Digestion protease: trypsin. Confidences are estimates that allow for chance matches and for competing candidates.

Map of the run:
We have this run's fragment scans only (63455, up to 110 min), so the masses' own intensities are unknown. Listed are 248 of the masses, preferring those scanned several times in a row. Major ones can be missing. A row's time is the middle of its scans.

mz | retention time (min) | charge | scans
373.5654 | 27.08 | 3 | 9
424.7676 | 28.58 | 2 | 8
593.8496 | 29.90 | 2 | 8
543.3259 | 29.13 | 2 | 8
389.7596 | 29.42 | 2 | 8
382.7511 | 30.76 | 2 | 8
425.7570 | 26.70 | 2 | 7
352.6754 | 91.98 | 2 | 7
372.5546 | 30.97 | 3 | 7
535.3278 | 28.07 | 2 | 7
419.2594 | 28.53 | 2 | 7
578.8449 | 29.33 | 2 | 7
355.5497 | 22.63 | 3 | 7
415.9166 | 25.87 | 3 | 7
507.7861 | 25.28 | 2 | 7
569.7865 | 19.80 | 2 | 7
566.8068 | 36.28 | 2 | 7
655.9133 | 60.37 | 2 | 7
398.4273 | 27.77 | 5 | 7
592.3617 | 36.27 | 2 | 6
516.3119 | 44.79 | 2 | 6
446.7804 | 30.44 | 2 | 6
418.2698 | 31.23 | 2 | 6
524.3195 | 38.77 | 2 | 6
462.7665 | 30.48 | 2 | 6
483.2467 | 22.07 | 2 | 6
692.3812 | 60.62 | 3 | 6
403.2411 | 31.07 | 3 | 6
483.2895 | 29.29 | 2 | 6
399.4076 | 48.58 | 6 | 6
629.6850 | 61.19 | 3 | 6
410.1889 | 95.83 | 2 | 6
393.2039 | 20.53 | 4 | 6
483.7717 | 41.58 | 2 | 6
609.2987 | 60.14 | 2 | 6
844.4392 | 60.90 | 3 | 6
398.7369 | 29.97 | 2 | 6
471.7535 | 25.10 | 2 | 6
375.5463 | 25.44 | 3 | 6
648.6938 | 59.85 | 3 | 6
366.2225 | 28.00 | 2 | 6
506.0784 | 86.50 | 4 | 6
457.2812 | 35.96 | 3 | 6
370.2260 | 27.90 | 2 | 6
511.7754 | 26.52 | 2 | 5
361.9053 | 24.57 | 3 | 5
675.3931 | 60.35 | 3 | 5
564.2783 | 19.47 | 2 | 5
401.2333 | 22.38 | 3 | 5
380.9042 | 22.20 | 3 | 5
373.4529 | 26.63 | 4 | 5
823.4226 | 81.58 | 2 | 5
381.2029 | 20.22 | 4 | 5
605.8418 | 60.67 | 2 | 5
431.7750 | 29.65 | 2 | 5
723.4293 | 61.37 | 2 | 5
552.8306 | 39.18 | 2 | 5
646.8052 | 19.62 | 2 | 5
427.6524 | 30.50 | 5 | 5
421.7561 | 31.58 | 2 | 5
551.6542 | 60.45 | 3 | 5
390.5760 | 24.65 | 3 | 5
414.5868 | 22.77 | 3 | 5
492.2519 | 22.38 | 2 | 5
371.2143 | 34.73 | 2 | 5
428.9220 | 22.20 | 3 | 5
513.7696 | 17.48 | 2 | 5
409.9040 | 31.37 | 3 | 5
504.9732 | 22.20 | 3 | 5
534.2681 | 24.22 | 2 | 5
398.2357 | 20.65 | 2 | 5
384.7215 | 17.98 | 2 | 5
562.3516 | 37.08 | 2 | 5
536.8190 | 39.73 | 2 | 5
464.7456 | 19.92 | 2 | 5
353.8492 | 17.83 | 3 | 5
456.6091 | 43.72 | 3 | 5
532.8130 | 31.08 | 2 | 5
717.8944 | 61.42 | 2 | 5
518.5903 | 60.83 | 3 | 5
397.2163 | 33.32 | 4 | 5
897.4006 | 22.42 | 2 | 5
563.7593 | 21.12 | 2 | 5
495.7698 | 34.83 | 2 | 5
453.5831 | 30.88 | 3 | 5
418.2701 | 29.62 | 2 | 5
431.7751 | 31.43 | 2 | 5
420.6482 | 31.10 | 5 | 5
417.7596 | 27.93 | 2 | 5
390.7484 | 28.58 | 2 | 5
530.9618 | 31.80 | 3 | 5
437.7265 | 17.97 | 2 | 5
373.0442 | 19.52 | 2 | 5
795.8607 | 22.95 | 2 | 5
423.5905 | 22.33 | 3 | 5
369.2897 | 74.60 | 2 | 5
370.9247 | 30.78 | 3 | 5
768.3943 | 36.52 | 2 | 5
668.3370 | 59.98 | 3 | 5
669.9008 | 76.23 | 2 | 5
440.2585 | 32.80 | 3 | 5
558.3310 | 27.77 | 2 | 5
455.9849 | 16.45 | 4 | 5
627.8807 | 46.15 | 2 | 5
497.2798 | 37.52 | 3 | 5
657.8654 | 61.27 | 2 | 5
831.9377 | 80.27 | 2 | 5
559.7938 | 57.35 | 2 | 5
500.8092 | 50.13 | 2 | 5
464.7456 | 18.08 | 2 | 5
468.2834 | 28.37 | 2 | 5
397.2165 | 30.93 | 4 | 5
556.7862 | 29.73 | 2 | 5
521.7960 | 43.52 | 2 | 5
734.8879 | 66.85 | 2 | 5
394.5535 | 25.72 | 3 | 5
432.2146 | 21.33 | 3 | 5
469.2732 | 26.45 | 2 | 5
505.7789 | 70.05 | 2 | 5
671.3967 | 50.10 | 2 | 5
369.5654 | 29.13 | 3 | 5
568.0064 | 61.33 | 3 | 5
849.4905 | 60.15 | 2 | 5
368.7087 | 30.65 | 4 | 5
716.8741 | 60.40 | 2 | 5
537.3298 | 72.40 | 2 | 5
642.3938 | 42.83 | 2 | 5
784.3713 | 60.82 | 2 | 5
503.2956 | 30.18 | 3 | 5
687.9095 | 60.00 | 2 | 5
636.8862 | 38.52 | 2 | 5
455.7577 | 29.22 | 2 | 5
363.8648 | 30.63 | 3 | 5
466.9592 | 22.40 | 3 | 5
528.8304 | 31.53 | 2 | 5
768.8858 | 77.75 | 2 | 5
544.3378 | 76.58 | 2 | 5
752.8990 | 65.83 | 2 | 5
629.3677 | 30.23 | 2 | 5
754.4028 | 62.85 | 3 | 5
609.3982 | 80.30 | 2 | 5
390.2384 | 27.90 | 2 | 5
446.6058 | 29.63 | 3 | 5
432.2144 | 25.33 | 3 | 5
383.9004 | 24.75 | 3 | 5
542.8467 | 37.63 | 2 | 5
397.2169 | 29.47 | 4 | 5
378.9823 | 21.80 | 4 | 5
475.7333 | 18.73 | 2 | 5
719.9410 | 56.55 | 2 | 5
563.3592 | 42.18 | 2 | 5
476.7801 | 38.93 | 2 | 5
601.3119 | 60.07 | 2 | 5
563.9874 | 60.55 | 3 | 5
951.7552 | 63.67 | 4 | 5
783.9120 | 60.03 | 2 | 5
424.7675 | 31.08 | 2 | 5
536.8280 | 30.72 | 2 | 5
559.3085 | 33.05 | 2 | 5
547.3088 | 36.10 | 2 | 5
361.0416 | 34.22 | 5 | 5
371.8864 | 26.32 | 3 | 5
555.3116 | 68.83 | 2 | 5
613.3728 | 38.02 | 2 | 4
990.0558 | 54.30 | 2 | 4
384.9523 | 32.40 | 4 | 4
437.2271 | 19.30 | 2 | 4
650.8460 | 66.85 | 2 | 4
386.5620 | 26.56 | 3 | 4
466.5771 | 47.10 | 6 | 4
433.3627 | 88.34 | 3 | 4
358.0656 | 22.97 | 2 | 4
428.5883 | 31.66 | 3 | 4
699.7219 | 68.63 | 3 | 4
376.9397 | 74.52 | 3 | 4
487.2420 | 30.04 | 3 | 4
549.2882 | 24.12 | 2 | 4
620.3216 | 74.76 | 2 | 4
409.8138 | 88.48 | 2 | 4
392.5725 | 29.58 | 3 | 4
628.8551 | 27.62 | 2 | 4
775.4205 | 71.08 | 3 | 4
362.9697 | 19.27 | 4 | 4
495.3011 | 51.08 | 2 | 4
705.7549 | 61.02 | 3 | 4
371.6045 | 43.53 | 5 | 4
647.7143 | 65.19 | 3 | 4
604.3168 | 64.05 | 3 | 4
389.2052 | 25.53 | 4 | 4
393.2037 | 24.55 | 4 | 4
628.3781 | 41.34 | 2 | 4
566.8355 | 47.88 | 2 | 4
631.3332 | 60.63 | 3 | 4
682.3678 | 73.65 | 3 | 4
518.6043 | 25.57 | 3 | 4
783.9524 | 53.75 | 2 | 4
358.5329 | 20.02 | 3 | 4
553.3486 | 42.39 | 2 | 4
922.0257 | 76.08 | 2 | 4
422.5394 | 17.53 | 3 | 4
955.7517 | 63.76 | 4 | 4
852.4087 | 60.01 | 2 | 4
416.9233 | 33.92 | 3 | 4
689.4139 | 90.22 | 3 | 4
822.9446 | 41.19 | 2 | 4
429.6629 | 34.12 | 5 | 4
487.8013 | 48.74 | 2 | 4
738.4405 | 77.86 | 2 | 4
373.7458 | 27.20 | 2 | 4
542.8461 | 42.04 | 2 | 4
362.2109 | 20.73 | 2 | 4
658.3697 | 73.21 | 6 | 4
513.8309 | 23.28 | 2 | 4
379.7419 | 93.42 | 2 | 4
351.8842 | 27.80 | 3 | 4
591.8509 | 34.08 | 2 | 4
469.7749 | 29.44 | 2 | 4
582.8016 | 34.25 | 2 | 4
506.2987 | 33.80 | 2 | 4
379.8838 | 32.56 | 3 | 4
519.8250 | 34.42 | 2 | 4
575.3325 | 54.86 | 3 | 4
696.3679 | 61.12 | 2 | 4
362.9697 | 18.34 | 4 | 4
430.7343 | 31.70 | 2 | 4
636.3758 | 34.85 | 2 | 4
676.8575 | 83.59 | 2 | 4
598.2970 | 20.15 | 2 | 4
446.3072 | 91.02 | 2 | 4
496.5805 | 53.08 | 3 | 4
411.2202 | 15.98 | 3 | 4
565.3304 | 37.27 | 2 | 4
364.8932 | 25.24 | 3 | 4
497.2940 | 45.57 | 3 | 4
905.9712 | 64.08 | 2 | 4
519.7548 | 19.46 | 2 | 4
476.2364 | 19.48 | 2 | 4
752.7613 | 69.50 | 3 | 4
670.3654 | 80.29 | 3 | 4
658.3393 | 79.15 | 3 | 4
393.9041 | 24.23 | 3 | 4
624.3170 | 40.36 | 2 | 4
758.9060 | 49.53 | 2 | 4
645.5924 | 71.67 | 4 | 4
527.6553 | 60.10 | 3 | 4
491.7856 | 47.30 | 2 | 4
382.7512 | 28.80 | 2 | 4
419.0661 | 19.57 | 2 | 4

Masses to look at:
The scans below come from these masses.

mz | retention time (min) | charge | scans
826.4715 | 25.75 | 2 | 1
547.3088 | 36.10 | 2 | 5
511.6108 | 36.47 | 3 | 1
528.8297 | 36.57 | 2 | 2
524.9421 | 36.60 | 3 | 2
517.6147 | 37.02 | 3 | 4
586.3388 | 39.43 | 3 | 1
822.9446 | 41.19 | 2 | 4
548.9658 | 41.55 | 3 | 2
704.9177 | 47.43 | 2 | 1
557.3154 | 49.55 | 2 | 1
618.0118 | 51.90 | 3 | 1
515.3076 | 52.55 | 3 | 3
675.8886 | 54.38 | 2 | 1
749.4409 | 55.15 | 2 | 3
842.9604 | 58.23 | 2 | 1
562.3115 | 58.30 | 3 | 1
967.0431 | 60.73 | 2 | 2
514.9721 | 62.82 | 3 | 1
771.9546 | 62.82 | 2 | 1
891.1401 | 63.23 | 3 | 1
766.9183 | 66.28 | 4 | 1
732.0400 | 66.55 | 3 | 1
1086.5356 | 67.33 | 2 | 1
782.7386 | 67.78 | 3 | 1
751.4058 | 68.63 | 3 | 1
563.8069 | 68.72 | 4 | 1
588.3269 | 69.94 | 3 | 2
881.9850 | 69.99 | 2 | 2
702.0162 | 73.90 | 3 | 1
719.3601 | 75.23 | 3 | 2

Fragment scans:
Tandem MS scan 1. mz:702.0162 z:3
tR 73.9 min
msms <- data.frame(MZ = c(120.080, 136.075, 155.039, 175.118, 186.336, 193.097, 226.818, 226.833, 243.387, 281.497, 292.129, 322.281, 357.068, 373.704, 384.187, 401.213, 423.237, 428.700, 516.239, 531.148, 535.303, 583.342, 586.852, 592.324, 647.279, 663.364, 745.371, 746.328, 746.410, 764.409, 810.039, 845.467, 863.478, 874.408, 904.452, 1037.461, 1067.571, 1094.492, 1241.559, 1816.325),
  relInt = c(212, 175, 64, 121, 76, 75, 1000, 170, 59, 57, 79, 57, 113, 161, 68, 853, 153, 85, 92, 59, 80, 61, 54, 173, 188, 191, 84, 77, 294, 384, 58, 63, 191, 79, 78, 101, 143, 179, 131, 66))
Peak labels: 401.213 is y3, 764.409 is b5, 120.080 is immonium F, 663.364 is b4, 863.478 is b6, 647.279 is y5, 1094.492 is y9, 136.075 is immonium Y, 592.324 is b3, 1067.571 is b8, 1241.559 is y10, 175.118 is y1, 1037.461 is y8, 516.239 is y4, 428.700 is y7-H2O²⁺, 535.303 is b2, 292.129 is int. YQ, 874.408 is y7, 384.187 is y3-NH3, 845.467 is b6-H2O
Rank 1: (+304.21)-TEGATVFGYQVMDPER
Confidence: near certain

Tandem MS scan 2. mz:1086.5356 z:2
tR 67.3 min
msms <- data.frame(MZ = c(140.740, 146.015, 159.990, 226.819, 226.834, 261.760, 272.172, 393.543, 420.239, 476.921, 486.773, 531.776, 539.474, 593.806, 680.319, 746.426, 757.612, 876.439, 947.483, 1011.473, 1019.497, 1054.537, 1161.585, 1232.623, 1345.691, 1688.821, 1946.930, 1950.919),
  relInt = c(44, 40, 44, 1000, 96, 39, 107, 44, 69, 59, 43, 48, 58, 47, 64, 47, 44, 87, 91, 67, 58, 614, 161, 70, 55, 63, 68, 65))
Peak labels: 1054.537 is p-CH4SO²⁺, 1161.585 is y10, 272.172 is y2, 947.483 is b6-CH4SO, 876.439 is b5-CH4SO, 1232.623 is y11, 420.239 is b1, 1011.473 is b6, 680.319 is b3, 1688.821 is y15-CH4SO, 1345.691 is y12
Rank 1: (+304.21)-DMEM(+15.99)LAPGYTQTLEPR
Confidence: very likely

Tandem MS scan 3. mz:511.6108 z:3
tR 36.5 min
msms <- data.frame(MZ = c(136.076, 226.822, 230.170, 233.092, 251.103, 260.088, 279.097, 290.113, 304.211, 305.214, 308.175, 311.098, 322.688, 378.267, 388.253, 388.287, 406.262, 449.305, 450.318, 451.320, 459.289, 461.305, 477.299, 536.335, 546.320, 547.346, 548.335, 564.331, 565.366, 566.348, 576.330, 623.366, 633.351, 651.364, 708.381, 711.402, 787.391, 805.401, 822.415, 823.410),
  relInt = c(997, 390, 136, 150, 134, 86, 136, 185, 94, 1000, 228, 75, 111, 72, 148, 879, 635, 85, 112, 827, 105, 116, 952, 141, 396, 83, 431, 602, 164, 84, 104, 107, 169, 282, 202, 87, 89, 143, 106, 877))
Peak labels: none
Rank 1: unassigned

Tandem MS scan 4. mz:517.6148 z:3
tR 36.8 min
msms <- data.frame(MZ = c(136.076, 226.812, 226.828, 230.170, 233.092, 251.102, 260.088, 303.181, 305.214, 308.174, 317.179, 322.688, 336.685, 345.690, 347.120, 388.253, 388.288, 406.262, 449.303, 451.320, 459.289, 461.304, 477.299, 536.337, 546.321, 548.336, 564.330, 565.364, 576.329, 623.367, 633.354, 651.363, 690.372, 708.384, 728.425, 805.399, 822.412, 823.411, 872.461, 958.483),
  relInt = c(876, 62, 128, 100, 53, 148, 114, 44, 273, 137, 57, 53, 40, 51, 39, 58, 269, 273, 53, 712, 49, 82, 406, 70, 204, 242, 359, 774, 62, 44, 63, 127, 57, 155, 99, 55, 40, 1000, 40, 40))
Peak labels: 823.411 is b6, 136.076 is immonium Y, 565.364 is y2, 451.320 is y1, 477.299 is b2, 564.330 is b3, 406.262 is b1, 305.214 is tag ion, 548.336 is y2-NH3, 546.321 is b3-H2O, 708.384 is b5, 651.363 is b4, 260.088 is int. SGD, 728.425 is y3, 536.337 is a3, 633.354 is b4-H2O, 690.372 is b5-H2O, 805.399 is b6-H2O, 449.303 is a2, 459.289 is b2-H2O, 623.367 is a4, 347.120 is int. SSGD
Rank 1: (+304.21)-TASSGDYNK(+304.21)
Confidence: near certain

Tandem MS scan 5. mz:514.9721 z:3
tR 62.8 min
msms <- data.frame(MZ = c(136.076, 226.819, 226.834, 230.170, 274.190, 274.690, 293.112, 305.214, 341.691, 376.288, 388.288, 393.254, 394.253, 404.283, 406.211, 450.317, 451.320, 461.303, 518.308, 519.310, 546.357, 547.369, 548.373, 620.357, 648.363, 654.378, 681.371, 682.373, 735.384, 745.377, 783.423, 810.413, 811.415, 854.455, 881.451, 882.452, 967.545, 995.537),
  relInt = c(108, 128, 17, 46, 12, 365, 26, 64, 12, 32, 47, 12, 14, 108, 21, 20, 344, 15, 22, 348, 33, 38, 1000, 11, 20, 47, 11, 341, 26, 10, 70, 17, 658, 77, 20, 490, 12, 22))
Peak labels: 548.373 is y2, 811.415 is b4, 882.452 is b5, 274.690 is y2²⁺, 519.310 is b2, 451.320 is y1, 682.373 is b3, 404.283 is b1, 136.076 is immonium Y, 854.455 is a5, 783.423 is a4, 305.214 is tag ion, 654.378 is a3, 376.288 is a1, 293.112 is int. YE, 995.537 is b6, 967.545 is a6
Rank 1: (+304.21)-VDYEAIPK(+304.21)
Confidence: near certain

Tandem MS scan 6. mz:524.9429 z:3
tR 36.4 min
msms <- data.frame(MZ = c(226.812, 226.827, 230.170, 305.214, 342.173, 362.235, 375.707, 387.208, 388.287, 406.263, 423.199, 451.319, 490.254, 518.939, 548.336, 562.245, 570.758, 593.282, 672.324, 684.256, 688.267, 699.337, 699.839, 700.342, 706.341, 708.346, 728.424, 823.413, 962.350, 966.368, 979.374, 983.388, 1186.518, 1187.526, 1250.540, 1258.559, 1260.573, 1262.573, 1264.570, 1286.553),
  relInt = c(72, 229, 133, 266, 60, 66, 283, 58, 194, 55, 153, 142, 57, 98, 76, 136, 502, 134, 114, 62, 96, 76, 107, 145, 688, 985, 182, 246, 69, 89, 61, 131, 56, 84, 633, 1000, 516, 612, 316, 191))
Peak labels: 305.214 is tag ion, 728.424 is y3, 451.319 is y1, 518.939 is p-H2O³⁺, 548.336 is y2-NH3, 406.263 is b1
Rank 1: (+304.21)-TASSGDYNK(+304.21) with a sodium ion in place of a proton (+21.982 Da) (unlocalised)
Confidence: long shot

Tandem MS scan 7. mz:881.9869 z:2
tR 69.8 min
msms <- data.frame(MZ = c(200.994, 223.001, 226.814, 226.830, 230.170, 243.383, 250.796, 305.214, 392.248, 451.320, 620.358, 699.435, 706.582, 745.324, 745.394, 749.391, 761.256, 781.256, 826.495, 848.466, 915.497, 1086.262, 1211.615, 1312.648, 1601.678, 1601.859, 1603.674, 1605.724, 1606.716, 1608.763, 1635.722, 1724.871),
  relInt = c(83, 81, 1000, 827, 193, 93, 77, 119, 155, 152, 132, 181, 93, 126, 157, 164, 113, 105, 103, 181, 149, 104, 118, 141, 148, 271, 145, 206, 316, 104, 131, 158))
Peak labels: 699.435 is y3, 848.466 is b5, 749.391 is b4, 392.248 is b1, 451.320 is y1, 915.497 is y5, 1312.648 is b9, 620.358 is b3, 305.214 is tag ion, 1211.615 is b8
Rank 1: (+304.21)-SLDEVSEFTK(+304.21)
Confidence: near certain

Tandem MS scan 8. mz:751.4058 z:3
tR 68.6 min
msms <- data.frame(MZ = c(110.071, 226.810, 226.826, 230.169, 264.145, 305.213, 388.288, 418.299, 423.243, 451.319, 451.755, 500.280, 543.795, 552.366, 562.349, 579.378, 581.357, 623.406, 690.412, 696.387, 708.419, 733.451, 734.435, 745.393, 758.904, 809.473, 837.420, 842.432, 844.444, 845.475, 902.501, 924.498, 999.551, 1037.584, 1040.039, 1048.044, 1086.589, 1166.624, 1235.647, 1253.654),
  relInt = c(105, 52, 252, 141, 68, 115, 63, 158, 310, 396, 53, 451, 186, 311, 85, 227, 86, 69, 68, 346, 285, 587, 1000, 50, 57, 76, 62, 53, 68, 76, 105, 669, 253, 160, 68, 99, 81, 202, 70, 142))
Peak labels: 924.498 is b5, 500.280 is y6²⁺, 451.319 is y1, 696.387 is b3, 423.243 is y4²⁺, 708.419 is y3, 999.551 is y6, 579.378 is y2, 1166.624 is b7, 543.795 is y7²⁺, 1037.584 is b6, 418.299 is b1, 1253.654 is b8, 305.213 is tag ion, 110.071 is immonium H, 902.501 is y5, 581.357 is b2, 562.349 is y2-NH3, 1086.589 is y7, 845.475 is y4, 809.473 is b4, 1235.647 is b8-H2O, 690.412 is y3-H2O, 837.420 is b12²⁺, 451.755 is y5²⁺
Rank 1: (+304.21)-LYDLDIESPGHEQK(+304.21)
Confidence: near certain

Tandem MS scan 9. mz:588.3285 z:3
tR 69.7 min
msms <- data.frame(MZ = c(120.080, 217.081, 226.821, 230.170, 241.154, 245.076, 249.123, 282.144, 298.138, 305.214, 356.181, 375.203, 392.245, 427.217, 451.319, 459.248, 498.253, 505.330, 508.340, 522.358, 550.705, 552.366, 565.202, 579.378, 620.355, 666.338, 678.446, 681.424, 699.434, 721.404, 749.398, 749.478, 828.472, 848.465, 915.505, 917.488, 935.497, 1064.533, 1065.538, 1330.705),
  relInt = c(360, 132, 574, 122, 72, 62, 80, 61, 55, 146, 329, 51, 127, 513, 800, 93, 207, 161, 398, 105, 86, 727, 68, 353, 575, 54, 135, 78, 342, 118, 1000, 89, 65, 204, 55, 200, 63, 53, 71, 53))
The same neutral mass as scan 7, at another charge and at about the same time. The peaks in common include that scan's b1, b3, b4, b5, y1, y3 and y5.
Peak labels: 749.398 is b4, 451.319 is y1, 552.366 is y2, 620.355 is b3, 120.080 is immonium F, 699.434 is y3, 848.465 is b5, 917.488 is b6-H2O, 505.330 is b2, 305.214 is tag ion, 217.081 is int. SE, 392.245 is b1, 721.404 is a4, 249.123 is int. FT, 681.424 is y3-H2O, 828.472 is y4, 935.497 is b6, 245.076 is int. DE, 915.505 is y5, 1064.533 is b7
Rank 1: (+304.21)-SLDEVSEFTK(+304.21)
Confidence: near certain

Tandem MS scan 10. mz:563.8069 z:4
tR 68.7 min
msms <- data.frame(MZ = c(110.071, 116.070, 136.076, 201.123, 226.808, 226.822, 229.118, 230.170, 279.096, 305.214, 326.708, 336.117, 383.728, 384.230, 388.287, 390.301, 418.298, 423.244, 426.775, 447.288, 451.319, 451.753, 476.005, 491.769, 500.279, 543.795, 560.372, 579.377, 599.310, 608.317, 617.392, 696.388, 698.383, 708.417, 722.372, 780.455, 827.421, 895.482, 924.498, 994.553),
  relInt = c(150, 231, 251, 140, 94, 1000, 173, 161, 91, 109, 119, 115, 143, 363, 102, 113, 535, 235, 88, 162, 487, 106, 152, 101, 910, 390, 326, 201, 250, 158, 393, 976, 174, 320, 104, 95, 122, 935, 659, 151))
The same neutral mass as scan 8, in a different charge state and at about the same time. Shared peaks include scan 8's b5, y1, y2, y3, y4²⁺, y5²⁺, y6²⁺ and y7²⁺.
Peak labels: 696.388 is b3, 500.279 is y6²⁺, 924.498 is b5, 418.298 is b1, 451.319 is y1, 543.795 is y7²⁺, 708.417 is y3, 136.076 is immonium Y, 599.310 is y8-H2O²⁺, 423.244 is y4²⁺, 579.377 is y2, 229.118 is int. DL, 608.317 is y8²⁺, 110.071 is immonium H, 201.123 is int. DL-CO, 827.421 is y12-H2O²⁺, 390.301 is a1, 305.214 is tag ion, 451.753 is y5²⁺, 722.372 is y10²⁺, 491.769 is y6-NH3²⁺, 279.096 is int. YD
Rank 1: (+304.21)-LYDLDIESPGHEQK(+304.21)
Confidence: near certain

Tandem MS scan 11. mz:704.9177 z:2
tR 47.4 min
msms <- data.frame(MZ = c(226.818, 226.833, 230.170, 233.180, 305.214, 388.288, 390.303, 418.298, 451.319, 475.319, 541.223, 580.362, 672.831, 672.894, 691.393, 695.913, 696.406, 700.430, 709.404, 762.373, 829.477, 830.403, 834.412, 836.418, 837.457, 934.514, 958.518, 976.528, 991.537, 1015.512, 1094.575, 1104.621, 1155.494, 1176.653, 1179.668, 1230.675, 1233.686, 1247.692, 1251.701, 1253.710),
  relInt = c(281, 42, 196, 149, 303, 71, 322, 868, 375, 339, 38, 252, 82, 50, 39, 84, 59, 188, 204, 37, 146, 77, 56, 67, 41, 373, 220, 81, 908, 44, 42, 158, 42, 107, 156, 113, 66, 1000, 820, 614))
Peak labels: 991.537 is y6, 418.298 is b1, 451.319 is y1, 934.514 is y5, 475.319 is b2, 390.303 is a1, 305.214 is tag ion, 580.362 is y2, 958.518 is b6, 709.404 is y3, 700.430 is b4, 829.477 is b5, 695.913 is p-H2O²⁺, 696.406 is p-NH3²⁺, 837.457 is y4, 691.393 is y3-H2O
Rank 1: (+304.21)-LGPQEEK(+304.21)
Confidence: near certain

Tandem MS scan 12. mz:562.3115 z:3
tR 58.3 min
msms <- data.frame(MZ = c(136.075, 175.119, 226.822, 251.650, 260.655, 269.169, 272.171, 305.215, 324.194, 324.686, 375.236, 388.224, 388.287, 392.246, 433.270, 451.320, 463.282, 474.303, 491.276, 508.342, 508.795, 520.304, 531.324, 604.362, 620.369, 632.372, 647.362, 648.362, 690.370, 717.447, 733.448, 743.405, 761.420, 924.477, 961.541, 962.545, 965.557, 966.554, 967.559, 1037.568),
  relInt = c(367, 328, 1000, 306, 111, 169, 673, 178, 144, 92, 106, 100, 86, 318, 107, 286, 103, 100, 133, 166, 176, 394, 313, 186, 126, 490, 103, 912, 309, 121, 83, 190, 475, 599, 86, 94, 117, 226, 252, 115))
Peak labels: 648.362 is b3, 924.477 is y8, 632.372 is y6, 761.420 is y7, 520.304 is b2, 136.075 is immonium Y, 175.119 is y1, 392.246 is b1, 531.324 is y5, 743.405 is y7-H2O, 305.215 is tag ion, 620.369 is a3, 1037.568 is y9, 375.236 is y3, 474.303 is y4
Rank 1: (+304.21)-SQQLYETGVSLR
Confidence: near certain

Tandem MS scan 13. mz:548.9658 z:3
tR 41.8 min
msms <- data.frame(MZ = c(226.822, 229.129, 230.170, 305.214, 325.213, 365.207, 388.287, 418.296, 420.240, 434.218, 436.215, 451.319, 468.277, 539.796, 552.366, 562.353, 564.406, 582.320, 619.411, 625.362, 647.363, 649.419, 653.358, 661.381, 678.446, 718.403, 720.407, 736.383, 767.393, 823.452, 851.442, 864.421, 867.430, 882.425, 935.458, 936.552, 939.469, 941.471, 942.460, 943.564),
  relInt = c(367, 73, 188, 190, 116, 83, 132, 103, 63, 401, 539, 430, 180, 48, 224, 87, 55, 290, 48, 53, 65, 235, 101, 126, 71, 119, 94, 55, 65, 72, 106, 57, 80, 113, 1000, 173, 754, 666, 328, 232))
Peak labels: 451.319 is y1, 582.320 is b2, 649.419 is y3, 552.366 is y2, 305.214 is tag ion, 468.277 is b1, 325.213 is y3²⁺, 882.425 is b5, 653.358 is b3, 767.393 is b4, 864.421 is b5-H2O, 625.362 is a3
Rank 1: (+304.21)-YNANDNPTK(+304.21)
Confidence: near certain

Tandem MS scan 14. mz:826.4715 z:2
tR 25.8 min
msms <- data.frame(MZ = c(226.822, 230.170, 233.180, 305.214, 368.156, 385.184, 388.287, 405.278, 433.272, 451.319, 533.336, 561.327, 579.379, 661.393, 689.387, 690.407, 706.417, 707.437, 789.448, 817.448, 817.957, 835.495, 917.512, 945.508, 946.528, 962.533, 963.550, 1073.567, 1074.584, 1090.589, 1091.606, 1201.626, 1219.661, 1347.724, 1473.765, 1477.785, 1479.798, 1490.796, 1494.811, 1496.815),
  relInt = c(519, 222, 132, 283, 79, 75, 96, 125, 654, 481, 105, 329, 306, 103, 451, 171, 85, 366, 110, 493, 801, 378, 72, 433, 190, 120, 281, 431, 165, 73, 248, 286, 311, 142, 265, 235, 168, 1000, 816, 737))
Peak labels: 817.957 is p-NH3²⁺, 433.272 is b1, 817.448 is b4, 451.319 is y1, 689.387 is b3, 945.508 is b5, 1073.567 is b6, 835.495 is y4, 707.437 is y3, 561.327 is b2, 1219.661 is y7, 579.379 is y2, 1201.626 is b7, 305.214 is tag ion, 963.550 is y5, 1091.606 is y6, 946.528 is y5-NH3, 690.407 is y3-NH3, 1074.584 is y6-NH3, 405.278 is a1, 789.448 is a4, 533.336 is a2, 661.393 is a3, 385.184 is int. QQQ, 917.512 is a5
Rank 1: (+304.21)-QQQQQQQK(+304.21)
Confidence: near certain

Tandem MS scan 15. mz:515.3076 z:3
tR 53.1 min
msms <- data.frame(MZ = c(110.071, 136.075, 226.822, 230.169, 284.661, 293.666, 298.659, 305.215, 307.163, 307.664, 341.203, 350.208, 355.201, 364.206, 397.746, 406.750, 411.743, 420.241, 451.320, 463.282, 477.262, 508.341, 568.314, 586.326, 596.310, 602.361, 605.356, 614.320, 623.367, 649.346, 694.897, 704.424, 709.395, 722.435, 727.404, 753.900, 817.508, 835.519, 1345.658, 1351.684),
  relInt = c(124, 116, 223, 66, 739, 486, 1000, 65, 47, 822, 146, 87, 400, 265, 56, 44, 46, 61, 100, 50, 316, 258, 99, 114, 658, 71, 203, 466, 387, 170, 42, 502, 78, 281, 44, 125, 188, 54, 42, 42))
Peak labels: 298.659 is b3-H2O²⁺, 307.664 is b3²⁺, 596.310 is b3-H2O, 704.424 is y4, 614.320 is b3, 355.201 is b4-H2O²⁺, 477.262 is b2, 364.206 is b4²⁺, 508.341 is y2, 605.356 is y3, 817.508 is y5, 110.071 is immonium H, 586.326 is a3, 451.320 is y1, 709.395 is b4-H2O, 305.215 is tag ion, 420.241 is b1, 411.743 is b5-H2O²⁺, 727.404 is b4
Rank 1: (+304.21)-DGHLIVN(-17.03)GK(+304.21)
Confidence: likely

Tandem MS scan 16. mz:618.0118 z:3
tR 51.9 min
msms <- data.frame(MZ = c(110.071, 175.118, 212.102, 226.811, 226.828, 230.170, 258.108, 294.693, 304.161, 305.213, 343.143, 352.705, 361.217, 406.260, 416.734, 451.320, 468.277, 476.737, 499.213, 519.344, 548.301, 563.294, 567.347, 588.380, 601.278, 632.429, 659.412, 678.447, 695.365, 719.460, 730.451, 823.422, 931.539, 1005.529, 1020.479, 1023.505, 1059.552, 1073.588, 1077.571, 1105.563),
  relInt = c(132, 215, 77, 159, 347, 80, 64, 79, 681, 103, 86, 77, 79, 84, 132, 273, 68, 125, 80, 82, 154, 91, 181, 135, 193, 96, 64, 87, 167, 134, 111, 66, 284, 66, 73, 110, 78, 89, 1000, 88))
Peak labels: 451.320 is y1, 695.365 is b4, 548.301 is b3, 588.380 is y2, 110.071 is immonium H, 730.451 is y4, 1023.505 is b7, 305.213 is tag ion, 1105.563 is b8-NH3, 294.693 is y2²⁺, 823.422 is b5, 659.412 is y3
Rank 1: (+304.21)-GEGFQQ(+0.98)AVAAHK(+304.21)
Confidence: very likely

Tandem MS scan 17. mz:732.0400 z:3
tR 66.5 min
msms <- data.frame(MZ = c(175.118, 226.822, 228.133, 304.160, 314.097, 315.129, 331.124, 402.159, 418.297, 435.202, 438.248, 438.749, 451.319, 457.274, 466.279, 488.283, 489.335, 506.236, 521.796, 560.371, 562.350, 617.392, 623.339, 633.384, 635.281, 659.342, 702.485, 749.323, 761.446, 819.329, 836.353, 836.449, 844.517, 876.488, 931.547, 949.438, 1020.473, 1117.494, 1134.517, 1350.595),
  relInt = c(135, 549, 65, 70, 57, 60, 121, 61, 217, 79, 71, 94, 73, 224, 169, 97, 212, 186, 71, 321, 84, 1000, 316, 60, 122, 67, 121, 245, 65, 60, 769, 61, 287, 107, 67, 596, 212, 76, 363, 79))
Peak labels: 617.392 is b4, 836.353 is y7, 949.438 is y8, 1134.517 is y10, 560.371 is b3, 844.517 is b6, 749.323 is y6, 418.297 is b1, 1020.473 is y9, 489.335 is b2, 506.236 is y4, 175.118 is y1, 635.281 is y5, 331.124 is int. NSE, 435.202 is y3, 1350.595 is y12, 1117.494 is y10-NH3, 304.160 is y2, 931.547 is b7, 228.133 is int. LN, 402.159 is int. SENA, 819.329 is y7-NH3, 315.129 is int. ENA
Rank 1: (+304.21)-LAAGLNSENALSNEAMER
Confidence: near certain

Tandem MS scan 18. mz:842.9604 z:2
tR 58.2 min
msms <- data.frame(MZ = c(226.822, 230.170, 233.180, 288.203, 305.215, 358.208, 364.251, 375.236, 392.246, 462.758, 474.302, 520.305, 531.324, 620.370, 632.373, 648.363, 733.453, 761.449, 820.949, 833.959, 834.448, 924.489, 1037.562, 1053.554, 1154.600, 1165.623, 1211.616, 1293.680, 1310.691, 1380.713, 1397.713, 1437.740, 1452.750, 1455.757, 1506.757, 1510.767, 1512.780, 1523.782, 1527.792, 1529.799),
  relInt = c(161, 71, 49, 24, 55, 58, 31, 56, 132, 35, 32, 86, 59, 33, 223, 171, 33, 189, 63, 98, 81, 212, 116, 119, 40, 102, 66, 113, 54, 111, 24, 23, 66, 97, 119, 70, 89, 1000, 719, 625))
Same neutral mass as scan 12, in a different charge state and at about the same time. Shared peaks include that scan's b1, b2, b3, y3, y4, y5, y6 and y9.
Peak labels: 632.373 is y6, 761.449 is b4, 648.363 is b3, 392.246 is b1, 1053.554 is b6, 1037.562 is y9, 1293.680 is y11, 1165.623 is y10, 833.959 is p-H2O²⁺, 520.305 is b2, 834.448 is p-NH3²⁺, 1211.616 is b8, 531.324 is y5, 358.208 is y3-NH3, 375.236 is y3, 305.215 is tag ion, 1310.691 is b9, 1154.600 is b7, 620.370 is a3, 733.453 is a4, 474.302 is y4, 364.251 is a1, 288.203 is y2, 1397.713 is b10
Rank 1: (+304.21)-SQQLYETGVSLR
Confidence: near certain

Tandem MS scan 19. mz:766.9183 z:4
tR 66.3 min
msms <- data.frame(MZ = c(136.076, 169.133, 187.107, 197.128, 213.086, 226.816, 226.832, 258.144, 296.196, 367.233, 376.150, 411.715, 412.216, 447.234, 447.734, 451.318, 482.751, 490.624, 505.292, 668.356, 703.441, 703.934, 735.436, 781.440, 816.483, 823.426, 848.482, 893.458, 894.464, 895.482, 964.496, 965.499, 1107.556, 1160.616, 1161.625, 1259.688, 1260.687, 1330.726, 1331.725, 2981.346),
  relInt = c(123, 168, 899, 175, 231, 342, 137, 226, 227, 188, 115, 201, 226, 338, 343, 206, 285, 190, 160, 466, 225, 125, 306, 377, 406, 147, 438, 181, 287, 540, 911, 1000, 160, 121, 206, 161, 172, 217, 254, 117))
Peak labels: 895.482 is b5, 668.356 is b3, 848.482 is y9²⁺, 816.483 is y9-CH4SO²⁺, 781.440 is b4, 735.436 is y7²⁺, 451.318 is y1, 490.624 is y7³⁺, 1107.556 is b7, 505.292 is b2, 823.426 is int. EK(+304.21)M(+15.99)N, 136.076 is immonium Y, 376.150 is int. PDY
Rank 1: (+304.21)-AEYINPDYVPEPEK(+304.21)M(+15.99)NVK(+304.21)
Confidence: very likely

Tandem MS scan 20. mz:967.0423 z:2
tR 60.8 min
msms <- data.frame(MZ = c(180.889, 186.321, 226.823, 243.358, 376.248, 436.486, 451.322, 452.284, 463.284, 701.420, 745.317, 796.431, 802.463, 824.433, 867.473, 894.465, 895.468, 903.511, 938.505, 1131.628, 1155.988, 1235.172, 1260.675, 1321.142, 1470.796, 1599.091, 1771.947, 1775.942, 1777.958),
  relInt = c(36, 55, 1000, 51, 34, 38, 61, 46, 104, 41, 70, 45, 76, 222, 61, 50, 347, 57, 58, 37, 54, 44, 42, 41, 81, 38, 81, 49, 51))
Peak labels: 463.284 is b2, 1470.796 is y10, 802.463 is b5, 451.322 is y1, 903.511 is y5, 1260.675 is y8, 701.420 is y3, 1131.628 is b8
Rank 1: (+304.21)-GTPIEVETTSYK(+304.21)
Confidence: near certain

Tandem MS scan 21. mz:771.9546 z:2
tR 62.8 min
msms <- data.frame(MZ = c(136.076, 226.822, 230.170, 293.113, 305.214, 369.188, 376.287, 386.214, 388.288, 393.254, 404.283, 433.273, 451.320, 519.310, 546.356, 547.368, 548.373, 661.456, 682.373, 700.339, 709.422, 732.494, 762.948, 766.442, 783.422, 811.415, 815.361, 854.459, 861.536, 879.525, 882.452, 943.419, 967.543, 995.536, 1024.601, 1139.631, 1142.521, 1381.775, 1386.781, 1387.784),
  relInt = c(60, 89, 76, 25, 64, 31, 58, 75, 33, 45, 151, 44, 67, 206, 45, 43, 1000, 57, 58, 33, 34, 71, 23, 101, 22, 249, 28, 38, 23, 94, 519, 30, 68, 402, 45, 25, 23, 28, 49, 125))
The same neutral mass as scan 5, in a different charge state and at about the same time. Shared peaks include scan 5's b1, b2, b3, b4, b5, b6, y1 and y2.
Peak labels: 548.373 is y2, 882.452 is b5, 995.536 is b6, 811.415 is b4, 519.310 is b2, 404.283 is b1, 732.494 is y4, 967.543 is a6, 451.320 is y1, 305.214 is tag ion, 136.076 is immonium Y, 376.287 is a1, 682.373 is b3, 661.456 is y3, 1024.601 is y6, 854.459 is a5, 293.113 is int. YE, 1139.631 is y7, 861.536 is y5, 762.948 is p-H2O²⁺, 783.422 is a4
Rank 1: (+304.21)-VDYEAIPK(+304.21)
Confidence: near certain
Likely also present: (+304.21)-QLYGLYEAQQDNAEPNR [z=3] - 386.214 is y3, 546.356 is b2, 700.339 is y6, 709.422 is b3, 766.442 is b4, 815.361 is y7, 879.525 is b5, 943.419 is y8, 1142.521 is y10

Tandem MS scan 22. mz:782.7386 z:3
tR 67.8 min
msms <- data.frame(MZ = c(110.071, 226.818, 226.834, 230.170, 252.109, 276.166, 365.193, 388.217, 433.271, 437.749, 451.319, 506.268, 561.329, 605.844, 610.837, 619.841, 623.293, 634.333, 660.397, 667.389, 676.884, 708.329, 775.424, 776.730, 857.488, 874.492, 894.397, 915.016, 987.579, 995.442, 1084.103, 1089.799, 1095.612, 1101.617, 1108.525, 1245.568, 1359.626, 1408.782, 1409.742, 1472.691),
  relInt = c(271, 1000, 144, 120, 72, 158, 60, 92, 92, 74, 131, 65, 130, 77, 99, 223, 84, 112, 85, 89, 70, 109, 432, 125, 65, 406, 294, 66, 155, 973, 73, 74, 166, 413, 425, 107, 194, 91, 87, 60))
Peak labels: 995.442 is y9, 775.424 is b4, 1108.525 is y10, 1101.617 is b7, 874.492 is b5, 894.397 is y8, 110.071 is immonium H, 619.841 is b8²⁺, 1359.626 is y12, 276.166 is y2, 987.579 is b6, 561.329 is b2, 776.730 is p-H2O³⁺, 708.329 is y6, 610.837 is b8-H2O²⁺, 433.271 is b1, 660.397 is b3, 623.293 is y11²⁺, 252.109 is int. NH, 365.193 is int. INH
Rank 1: (+304.21)-QQVDVINHLTGEAMTETR
Confidence: near certain

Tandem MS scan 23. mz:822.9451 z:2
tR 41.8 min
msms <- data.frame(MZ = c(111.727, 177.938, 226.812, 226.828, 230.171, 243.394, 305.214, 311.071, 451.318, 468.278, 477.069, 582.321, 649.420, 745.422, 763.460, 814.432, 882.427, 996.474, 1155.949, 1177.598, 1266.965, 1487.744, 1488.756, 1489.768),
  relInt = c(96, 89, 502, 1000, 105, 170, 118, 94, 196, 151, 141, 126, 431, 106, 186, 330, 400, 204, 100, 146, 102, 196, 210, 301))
Same neutral mass as scan 13, in a different charge state and at about the same time. Recurring here: scan 13's b1, b2, b5, y1 and y3.
Peak labels: 649.420 is y3, 882.427 is b5, 814.432 is p-NH3²⁺, 996.474 is b6, 451.318 is y1, 763.460 is y4, 468.278 is b1, 1177.598 is y8, 582.321 is b2, 305.214 is tag ion
Rank 1: (+304.21)-YNANDNPTK(+304.21)
Confidence: near certain

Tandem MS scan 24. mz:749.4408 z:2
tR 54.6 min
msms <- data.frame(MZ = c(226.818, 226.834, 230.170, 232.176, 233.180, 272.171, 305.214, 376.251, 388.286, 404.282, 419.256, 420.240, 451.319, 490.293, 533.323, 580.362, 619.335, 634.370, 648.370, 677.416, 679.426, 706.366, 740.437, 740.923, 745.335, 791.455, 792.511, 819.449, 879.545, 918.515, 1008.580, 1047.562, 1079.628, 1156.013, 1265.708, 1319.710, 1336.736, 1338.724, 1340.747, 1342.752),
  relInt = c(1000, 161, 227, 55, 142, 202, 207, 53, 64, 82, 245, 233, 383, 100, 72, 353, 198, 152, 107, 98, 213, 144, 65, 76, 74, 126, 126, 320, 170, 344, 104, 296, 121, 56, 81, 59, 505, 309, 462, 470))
Peak labels: 451.319 is y1, 580.362 is y2, 918.515 is b6, 819.449 is b5, 1047.562 is b7, 419.256 is b1, 679.426 is y3, 305.214 is tag ion, 619.335 is b3, 879.545 is y5, 706.366 is b4, 792.511 is y4, 791.455 is a5, 1079.628 is y7, 1008.580 is y6, 490.293 is b2, 740.923 is p-NH3²⁺, 740.437 is p-H2O²⁺
Rank 1: (+304.21)-NAESLVEK(+304.21)
Confidence: near certain

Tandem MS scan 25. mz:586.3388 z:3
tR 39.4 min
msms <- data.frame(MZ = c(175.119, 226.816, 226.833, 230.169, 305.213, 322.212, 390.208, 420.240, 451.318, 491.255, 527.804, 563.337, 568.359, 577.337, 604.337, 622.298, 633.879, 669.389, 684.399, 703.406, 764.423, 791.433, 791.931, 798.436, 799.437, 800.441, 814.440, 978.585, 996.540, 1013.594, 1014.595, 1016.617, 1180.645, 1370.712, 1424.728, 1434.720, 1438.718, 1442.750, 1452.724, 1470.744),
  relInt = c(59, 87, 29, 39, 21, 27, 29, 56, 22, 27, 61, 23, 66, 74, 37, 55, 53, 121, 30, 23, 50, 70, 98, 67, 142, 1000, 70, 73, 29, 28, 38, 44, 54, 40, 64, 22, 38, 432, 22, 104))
Peak labels: 669.389 is y9²⁺, 577.337 is b5²⁺, 568.359 is y7²⁺, 527.804 is b4²⁺, 175.119 is y1, 420.240 is b1, 622.298 is b3, 633.879 is b6²⁺, 604.337 is y5, 684.399 is b7²⁺, 390.208 is y3, 491.255 is y4, 703.406 is y6, 305.213 is tag ion
Rank 1: (+304.21)-DSDK(+304.21)VITSQR
Confidence: near certain

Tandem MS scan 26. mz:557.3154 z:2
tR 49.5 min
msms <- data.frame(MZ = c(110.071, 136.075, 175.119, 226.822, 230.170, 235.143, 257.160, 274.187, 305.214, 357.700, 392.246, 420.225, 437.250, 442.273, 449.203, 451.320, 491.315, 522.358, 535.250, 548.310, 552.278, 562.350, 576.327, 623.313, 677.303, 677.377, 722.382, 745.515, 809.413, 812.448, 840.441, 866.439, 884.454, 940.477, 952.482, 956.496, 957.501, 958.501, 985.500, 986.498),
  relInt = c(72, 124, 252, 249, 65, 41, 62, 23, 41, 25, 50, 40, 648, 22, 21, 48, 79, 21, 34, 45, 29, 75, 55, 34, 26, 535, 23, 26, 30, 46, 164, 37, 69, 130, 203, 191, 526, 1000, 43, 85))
Peak labels: 437.250 is y3, 677.377 is b4, 175.119 is y1, 840.441 is b5, 136.075 is immonium Y, 491.315 is b2, 562.350 is b3, 257.160 is y2-NH3, 392.246 is b1, 812.448 is a5, 548.310 is p-H2O²⁺, 305.214 is tag ion, 420.225 is y3-NH3, 535.250 is y4-NH3, 623.313 is y5, 552.278 is y4, 722.382 is y6, 274.187 is y2, 449.203 is int. VADY
Rank 1: (+304.21)-SVADYVR
Confidence: very likely

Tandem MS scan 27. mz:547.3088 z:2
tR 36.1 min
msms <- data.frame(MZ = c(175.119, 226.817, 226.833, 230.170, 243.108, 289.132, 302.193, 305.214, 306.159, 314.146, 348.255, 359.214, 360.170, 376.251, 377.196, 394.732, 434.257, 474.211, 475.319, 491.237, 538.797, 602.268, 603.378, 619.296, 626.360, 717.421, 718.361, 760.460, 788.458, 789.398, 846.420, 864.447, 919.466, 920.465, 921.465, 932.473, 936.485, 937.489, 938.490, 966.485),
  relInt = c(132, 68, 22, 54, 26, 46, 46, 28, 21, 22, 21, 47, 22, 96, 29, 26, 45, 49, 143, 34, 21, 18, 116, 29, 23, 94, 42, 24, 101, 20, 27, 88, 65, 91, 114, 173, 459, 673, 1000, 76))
Peak labels: 475.319 is b2, 175.119 is y1, 603.378 is b3, 788.458 is b5, 376.251 is b1, 717.421 is b4, 474.211 is y4-NH3, 289.132 is y2-NH3, 718.361 is y6, 491.237 is y4, 377.196 is y3, 619.296 is y5, 305.214 is tag ion, 760.460 is a5, 314.146 is int. QNA, 360.170 is y3-NH3, 538.797 is p-NH3²⁺, 348.255 is a1, 306.159 is y2, 602.268 is y5-NH3
Rank 1: (+304.21)-AVQNAMR
Confidence: near certain

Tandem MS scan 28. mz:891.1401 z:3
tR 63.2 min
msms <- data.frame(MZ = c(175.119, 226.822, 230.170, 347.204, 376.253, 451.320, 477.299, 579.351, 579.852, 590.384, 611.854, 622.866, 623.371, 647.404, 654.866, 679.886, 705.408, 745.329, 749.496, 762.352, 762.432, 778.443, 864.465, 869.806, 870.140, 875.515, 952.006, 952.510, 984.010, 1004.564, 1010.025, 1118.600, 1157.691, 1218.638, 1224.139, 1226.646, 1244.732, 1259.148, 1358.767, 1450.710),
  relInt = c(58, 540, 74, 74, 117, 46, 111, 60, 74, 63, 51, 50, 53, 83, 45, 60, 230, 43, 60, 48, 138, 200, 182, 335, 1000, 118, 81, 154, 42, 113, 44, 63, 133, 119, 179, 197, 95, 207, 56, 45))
Peak labels: 870.140 is p-CH4SO³⁺ iso1, 869.806 is p-CH4SO³⁺, 705.408 is b4, 952.510 is y15-CH4SO²⁺ iso1, 762.432 is b5, 1157.691 is y8-CH4SO, 875.515 is b6, 376.253 is b1, 1004.564 is b7, 477.299 is b2, 1244.732 is y9-CH4SO, 952.006 is y15-CH4SO²⁺, 590.384 is b3, 1118.600 is b8, 749.496 is y4, 175.119 is y1, 1358.767 is y10-CH4SO, 623.371 is y9-CH4SO²⁺ iso1, 622.866 is y9-CH4SO²⁺, 654.866 is y9²⁺, 1450.710 is b11, 984.010 is y15²⁺
Rank 1: (+304.21)-ATIDGLENMNSPEM(+15.99)VAAK(+304.21)R
Confidence: very likely

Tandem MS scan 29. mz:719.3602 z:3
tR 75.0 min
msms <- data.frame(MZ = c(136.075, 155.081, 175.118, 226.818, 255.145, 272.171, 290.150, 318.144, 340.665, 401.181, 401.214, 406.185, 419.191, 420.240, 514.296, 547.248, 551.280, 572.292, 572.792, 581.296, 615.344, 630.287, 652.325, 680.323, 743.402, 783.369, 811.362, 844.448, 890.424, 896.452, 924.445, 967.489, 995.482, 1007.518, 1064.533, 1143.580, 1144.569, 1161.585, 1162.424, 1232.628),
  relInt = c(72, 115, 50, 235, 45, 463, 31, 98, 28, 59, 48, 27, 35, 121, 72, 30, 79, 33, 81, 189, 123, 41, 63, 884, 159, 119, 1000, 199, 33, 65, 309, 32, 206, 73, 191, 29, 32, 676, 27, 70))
Against scan 2, this peptide measures about 16.00 Da lighter. Shared peaks include that scan's b1, b3, y2, y10 and y11. Shifted by that mass: that scan's b6 to 995.482.
Peak labels: 811.362 is b4, 680.323 is b3, 1161.585 is y10, 272.171 is y2, 924.445 is b5, 995.482 is b6, 844.448 is y7, 1064.533 is y9, 581.296 is y10²⁺, 743.402 is y6, 615.344 is y5, 420.240 is b1, 783.369 is a4, 155.081 is int. PG, 318.144 is int. PGY, 551.280 is b2, 1007.518 is y8, 514.296 is y4, 136.075 is immonium Y, 1232.628 is y11, 896.452 is a5, 652.325 is a3, 175.118 is y1, 401.214 is y3, 255.145 is y2-NH3, 419.191 is int. PGYT, 572.292 is y10-H2O²⁺, 1144.569 is y10-NH3, 967.489 is a6, 547.248 is int. PGYTQ, 1143.580 is y10-H2O
Rank 1: (+304.21)-DMEMLAPGYTQTLEPR
Confidence: near certain

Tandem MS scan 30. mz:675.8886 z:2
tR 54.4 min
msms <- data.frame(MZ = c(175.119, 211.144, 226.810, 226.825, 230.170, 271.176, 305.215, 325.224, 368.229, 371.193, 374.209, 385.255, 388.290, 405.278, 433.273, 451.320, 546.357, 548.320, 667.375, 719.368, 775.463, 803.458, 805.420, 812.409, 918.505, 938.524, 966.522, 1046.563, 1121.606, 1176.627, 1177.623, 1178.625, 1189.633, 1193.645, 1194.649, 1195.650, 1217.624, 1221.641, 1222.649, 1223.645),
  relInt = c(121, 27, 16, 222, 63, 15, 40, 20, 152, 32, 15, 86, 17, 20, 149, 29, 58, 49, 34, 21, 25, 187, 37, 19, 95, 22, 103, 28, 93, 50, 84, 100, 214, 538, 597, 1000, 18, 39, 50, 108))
Peak labels: 803.458 is b4, 368.229 is y3-NH3, 433.273 is b1, 175.119 is y1, 966.522 is b5, 918.505 is y7, 385.255 is y3, 546.357 is b2, 548.320 is y4, 305.215 is tag ion, 805.420 is y6, 667.375 is p-NH3²⁺, 371.193 is int. LEQ, 775.463 is a4, 938.524 is a5, 405.278 is a1, 271.176 is y2-NH3, 374.209 is int. YPL
Rank 1: (+304.21)-QLEQYPLR
Confidence: near certain

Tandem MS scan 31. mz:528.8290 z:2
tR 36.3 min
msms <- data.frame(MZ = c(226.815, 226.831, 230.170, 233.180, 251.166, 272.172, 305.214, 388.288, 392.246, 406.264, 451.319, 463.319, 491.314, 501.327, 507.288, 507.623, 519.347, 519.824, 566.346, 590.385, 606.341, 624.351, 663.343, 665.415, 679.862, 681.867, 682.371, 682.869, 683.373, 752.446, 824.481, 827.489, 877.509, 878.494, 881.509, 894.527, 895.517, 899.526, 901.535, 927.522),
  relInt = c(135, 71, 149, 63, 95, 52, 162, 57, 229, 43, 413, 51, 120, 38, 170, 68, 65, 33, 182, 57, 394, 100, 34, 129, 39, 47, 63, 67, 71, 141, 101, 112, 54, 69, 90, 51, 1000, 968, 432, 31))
Peak labels: none
Rank 1: not identified

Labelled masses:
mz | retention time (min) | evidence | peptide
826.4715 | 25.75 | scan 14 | (+304.21)-QQQQQQQK(+304.21)
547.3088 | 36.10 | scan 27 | (+304.21)-AVQNAMR
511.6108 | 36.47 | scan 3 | not assigned
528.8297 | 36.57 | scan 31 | not assigned
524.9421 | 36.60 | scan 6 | (+304.21)-TASSGDYNK(+304.21) plus a sodium ion in place of a proton (+21.982 Da), site not determined (only a guess)
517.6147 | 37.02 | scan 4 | (+304.21)-TASSGDYNK(+304.21)
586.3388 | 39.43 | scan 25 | (+304.21)-DSDK(+304.21)VITSQR
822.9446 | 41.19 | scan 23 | (+304.21)-YNANDNPTK(+304.21)
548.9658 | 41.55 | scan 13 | (+304.21)-YNANDNPTK(+304.21)
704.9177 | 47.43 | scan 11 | (+304.21)-LGPQEEK(+304.21)
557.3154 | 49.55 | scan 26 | (+304.21)-SVADYVR
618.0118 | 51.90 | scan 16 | (+304.21)-GEGFQQ(+0.98)AVAAHK(+304.21)
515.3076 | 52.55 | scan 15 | (+304.21)-DGHLIVN(-17.03)GK(+304.21) (uncertain)
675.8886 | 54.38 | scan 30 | (+304.21)-QLEQYPLR
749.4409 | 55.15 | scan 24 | (+304.21)-NAESLVEK(+304.21)
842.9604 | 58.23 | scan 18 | (+304.21)-SQQLYETGVSLR
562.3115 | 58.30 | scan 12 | (+304.21)-SQQLYETGVSLR
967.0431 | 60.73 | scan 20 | (+304.21)-GTPIEVETTSYK(+304.21)
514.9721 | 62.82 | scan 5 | (+304.21)-VDYEAIPK(+304.21)
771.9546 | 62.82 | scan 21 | (+304.21)-VDYEAIPK(+304.21)
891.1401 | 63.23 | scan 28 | (+304.21)-ATIDGLENMNSPEM(+15.99)VAAK(+304.21)R
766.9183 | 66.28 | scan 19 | (+304.21)-AEYINPDYVPEPEK(+304.21)M(+15.99)NVK(+304.21)
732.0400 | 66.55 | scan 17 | (+304.21)-LAAGLNSENALSNEAMER
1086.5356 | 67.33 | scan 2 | (+304.21)-DMEM(+15.99)LAPGYTQTLEPR
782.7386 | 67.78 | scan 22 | (+304.21)-QQVDVINHLTGEAMTETR
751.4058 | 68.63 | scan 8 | (+304.21)-LYDLDIESPGHEQK(+304.21)
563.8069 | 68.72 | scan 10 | (+304.21)-LYDLDIESPGHEQK(+304.21)
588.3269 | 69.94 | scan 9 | (+304.21)-SLDEVSEFTK(+304.21)
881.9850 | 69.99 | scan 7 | (+304.21)-SLDEVSEFTK(+304.21)
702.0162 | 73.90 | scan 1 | (+304.21)-TEGATVFGYQVMDPER
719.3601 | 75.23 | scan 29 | (+304.21)-DMEMLAPGYTQTLEPR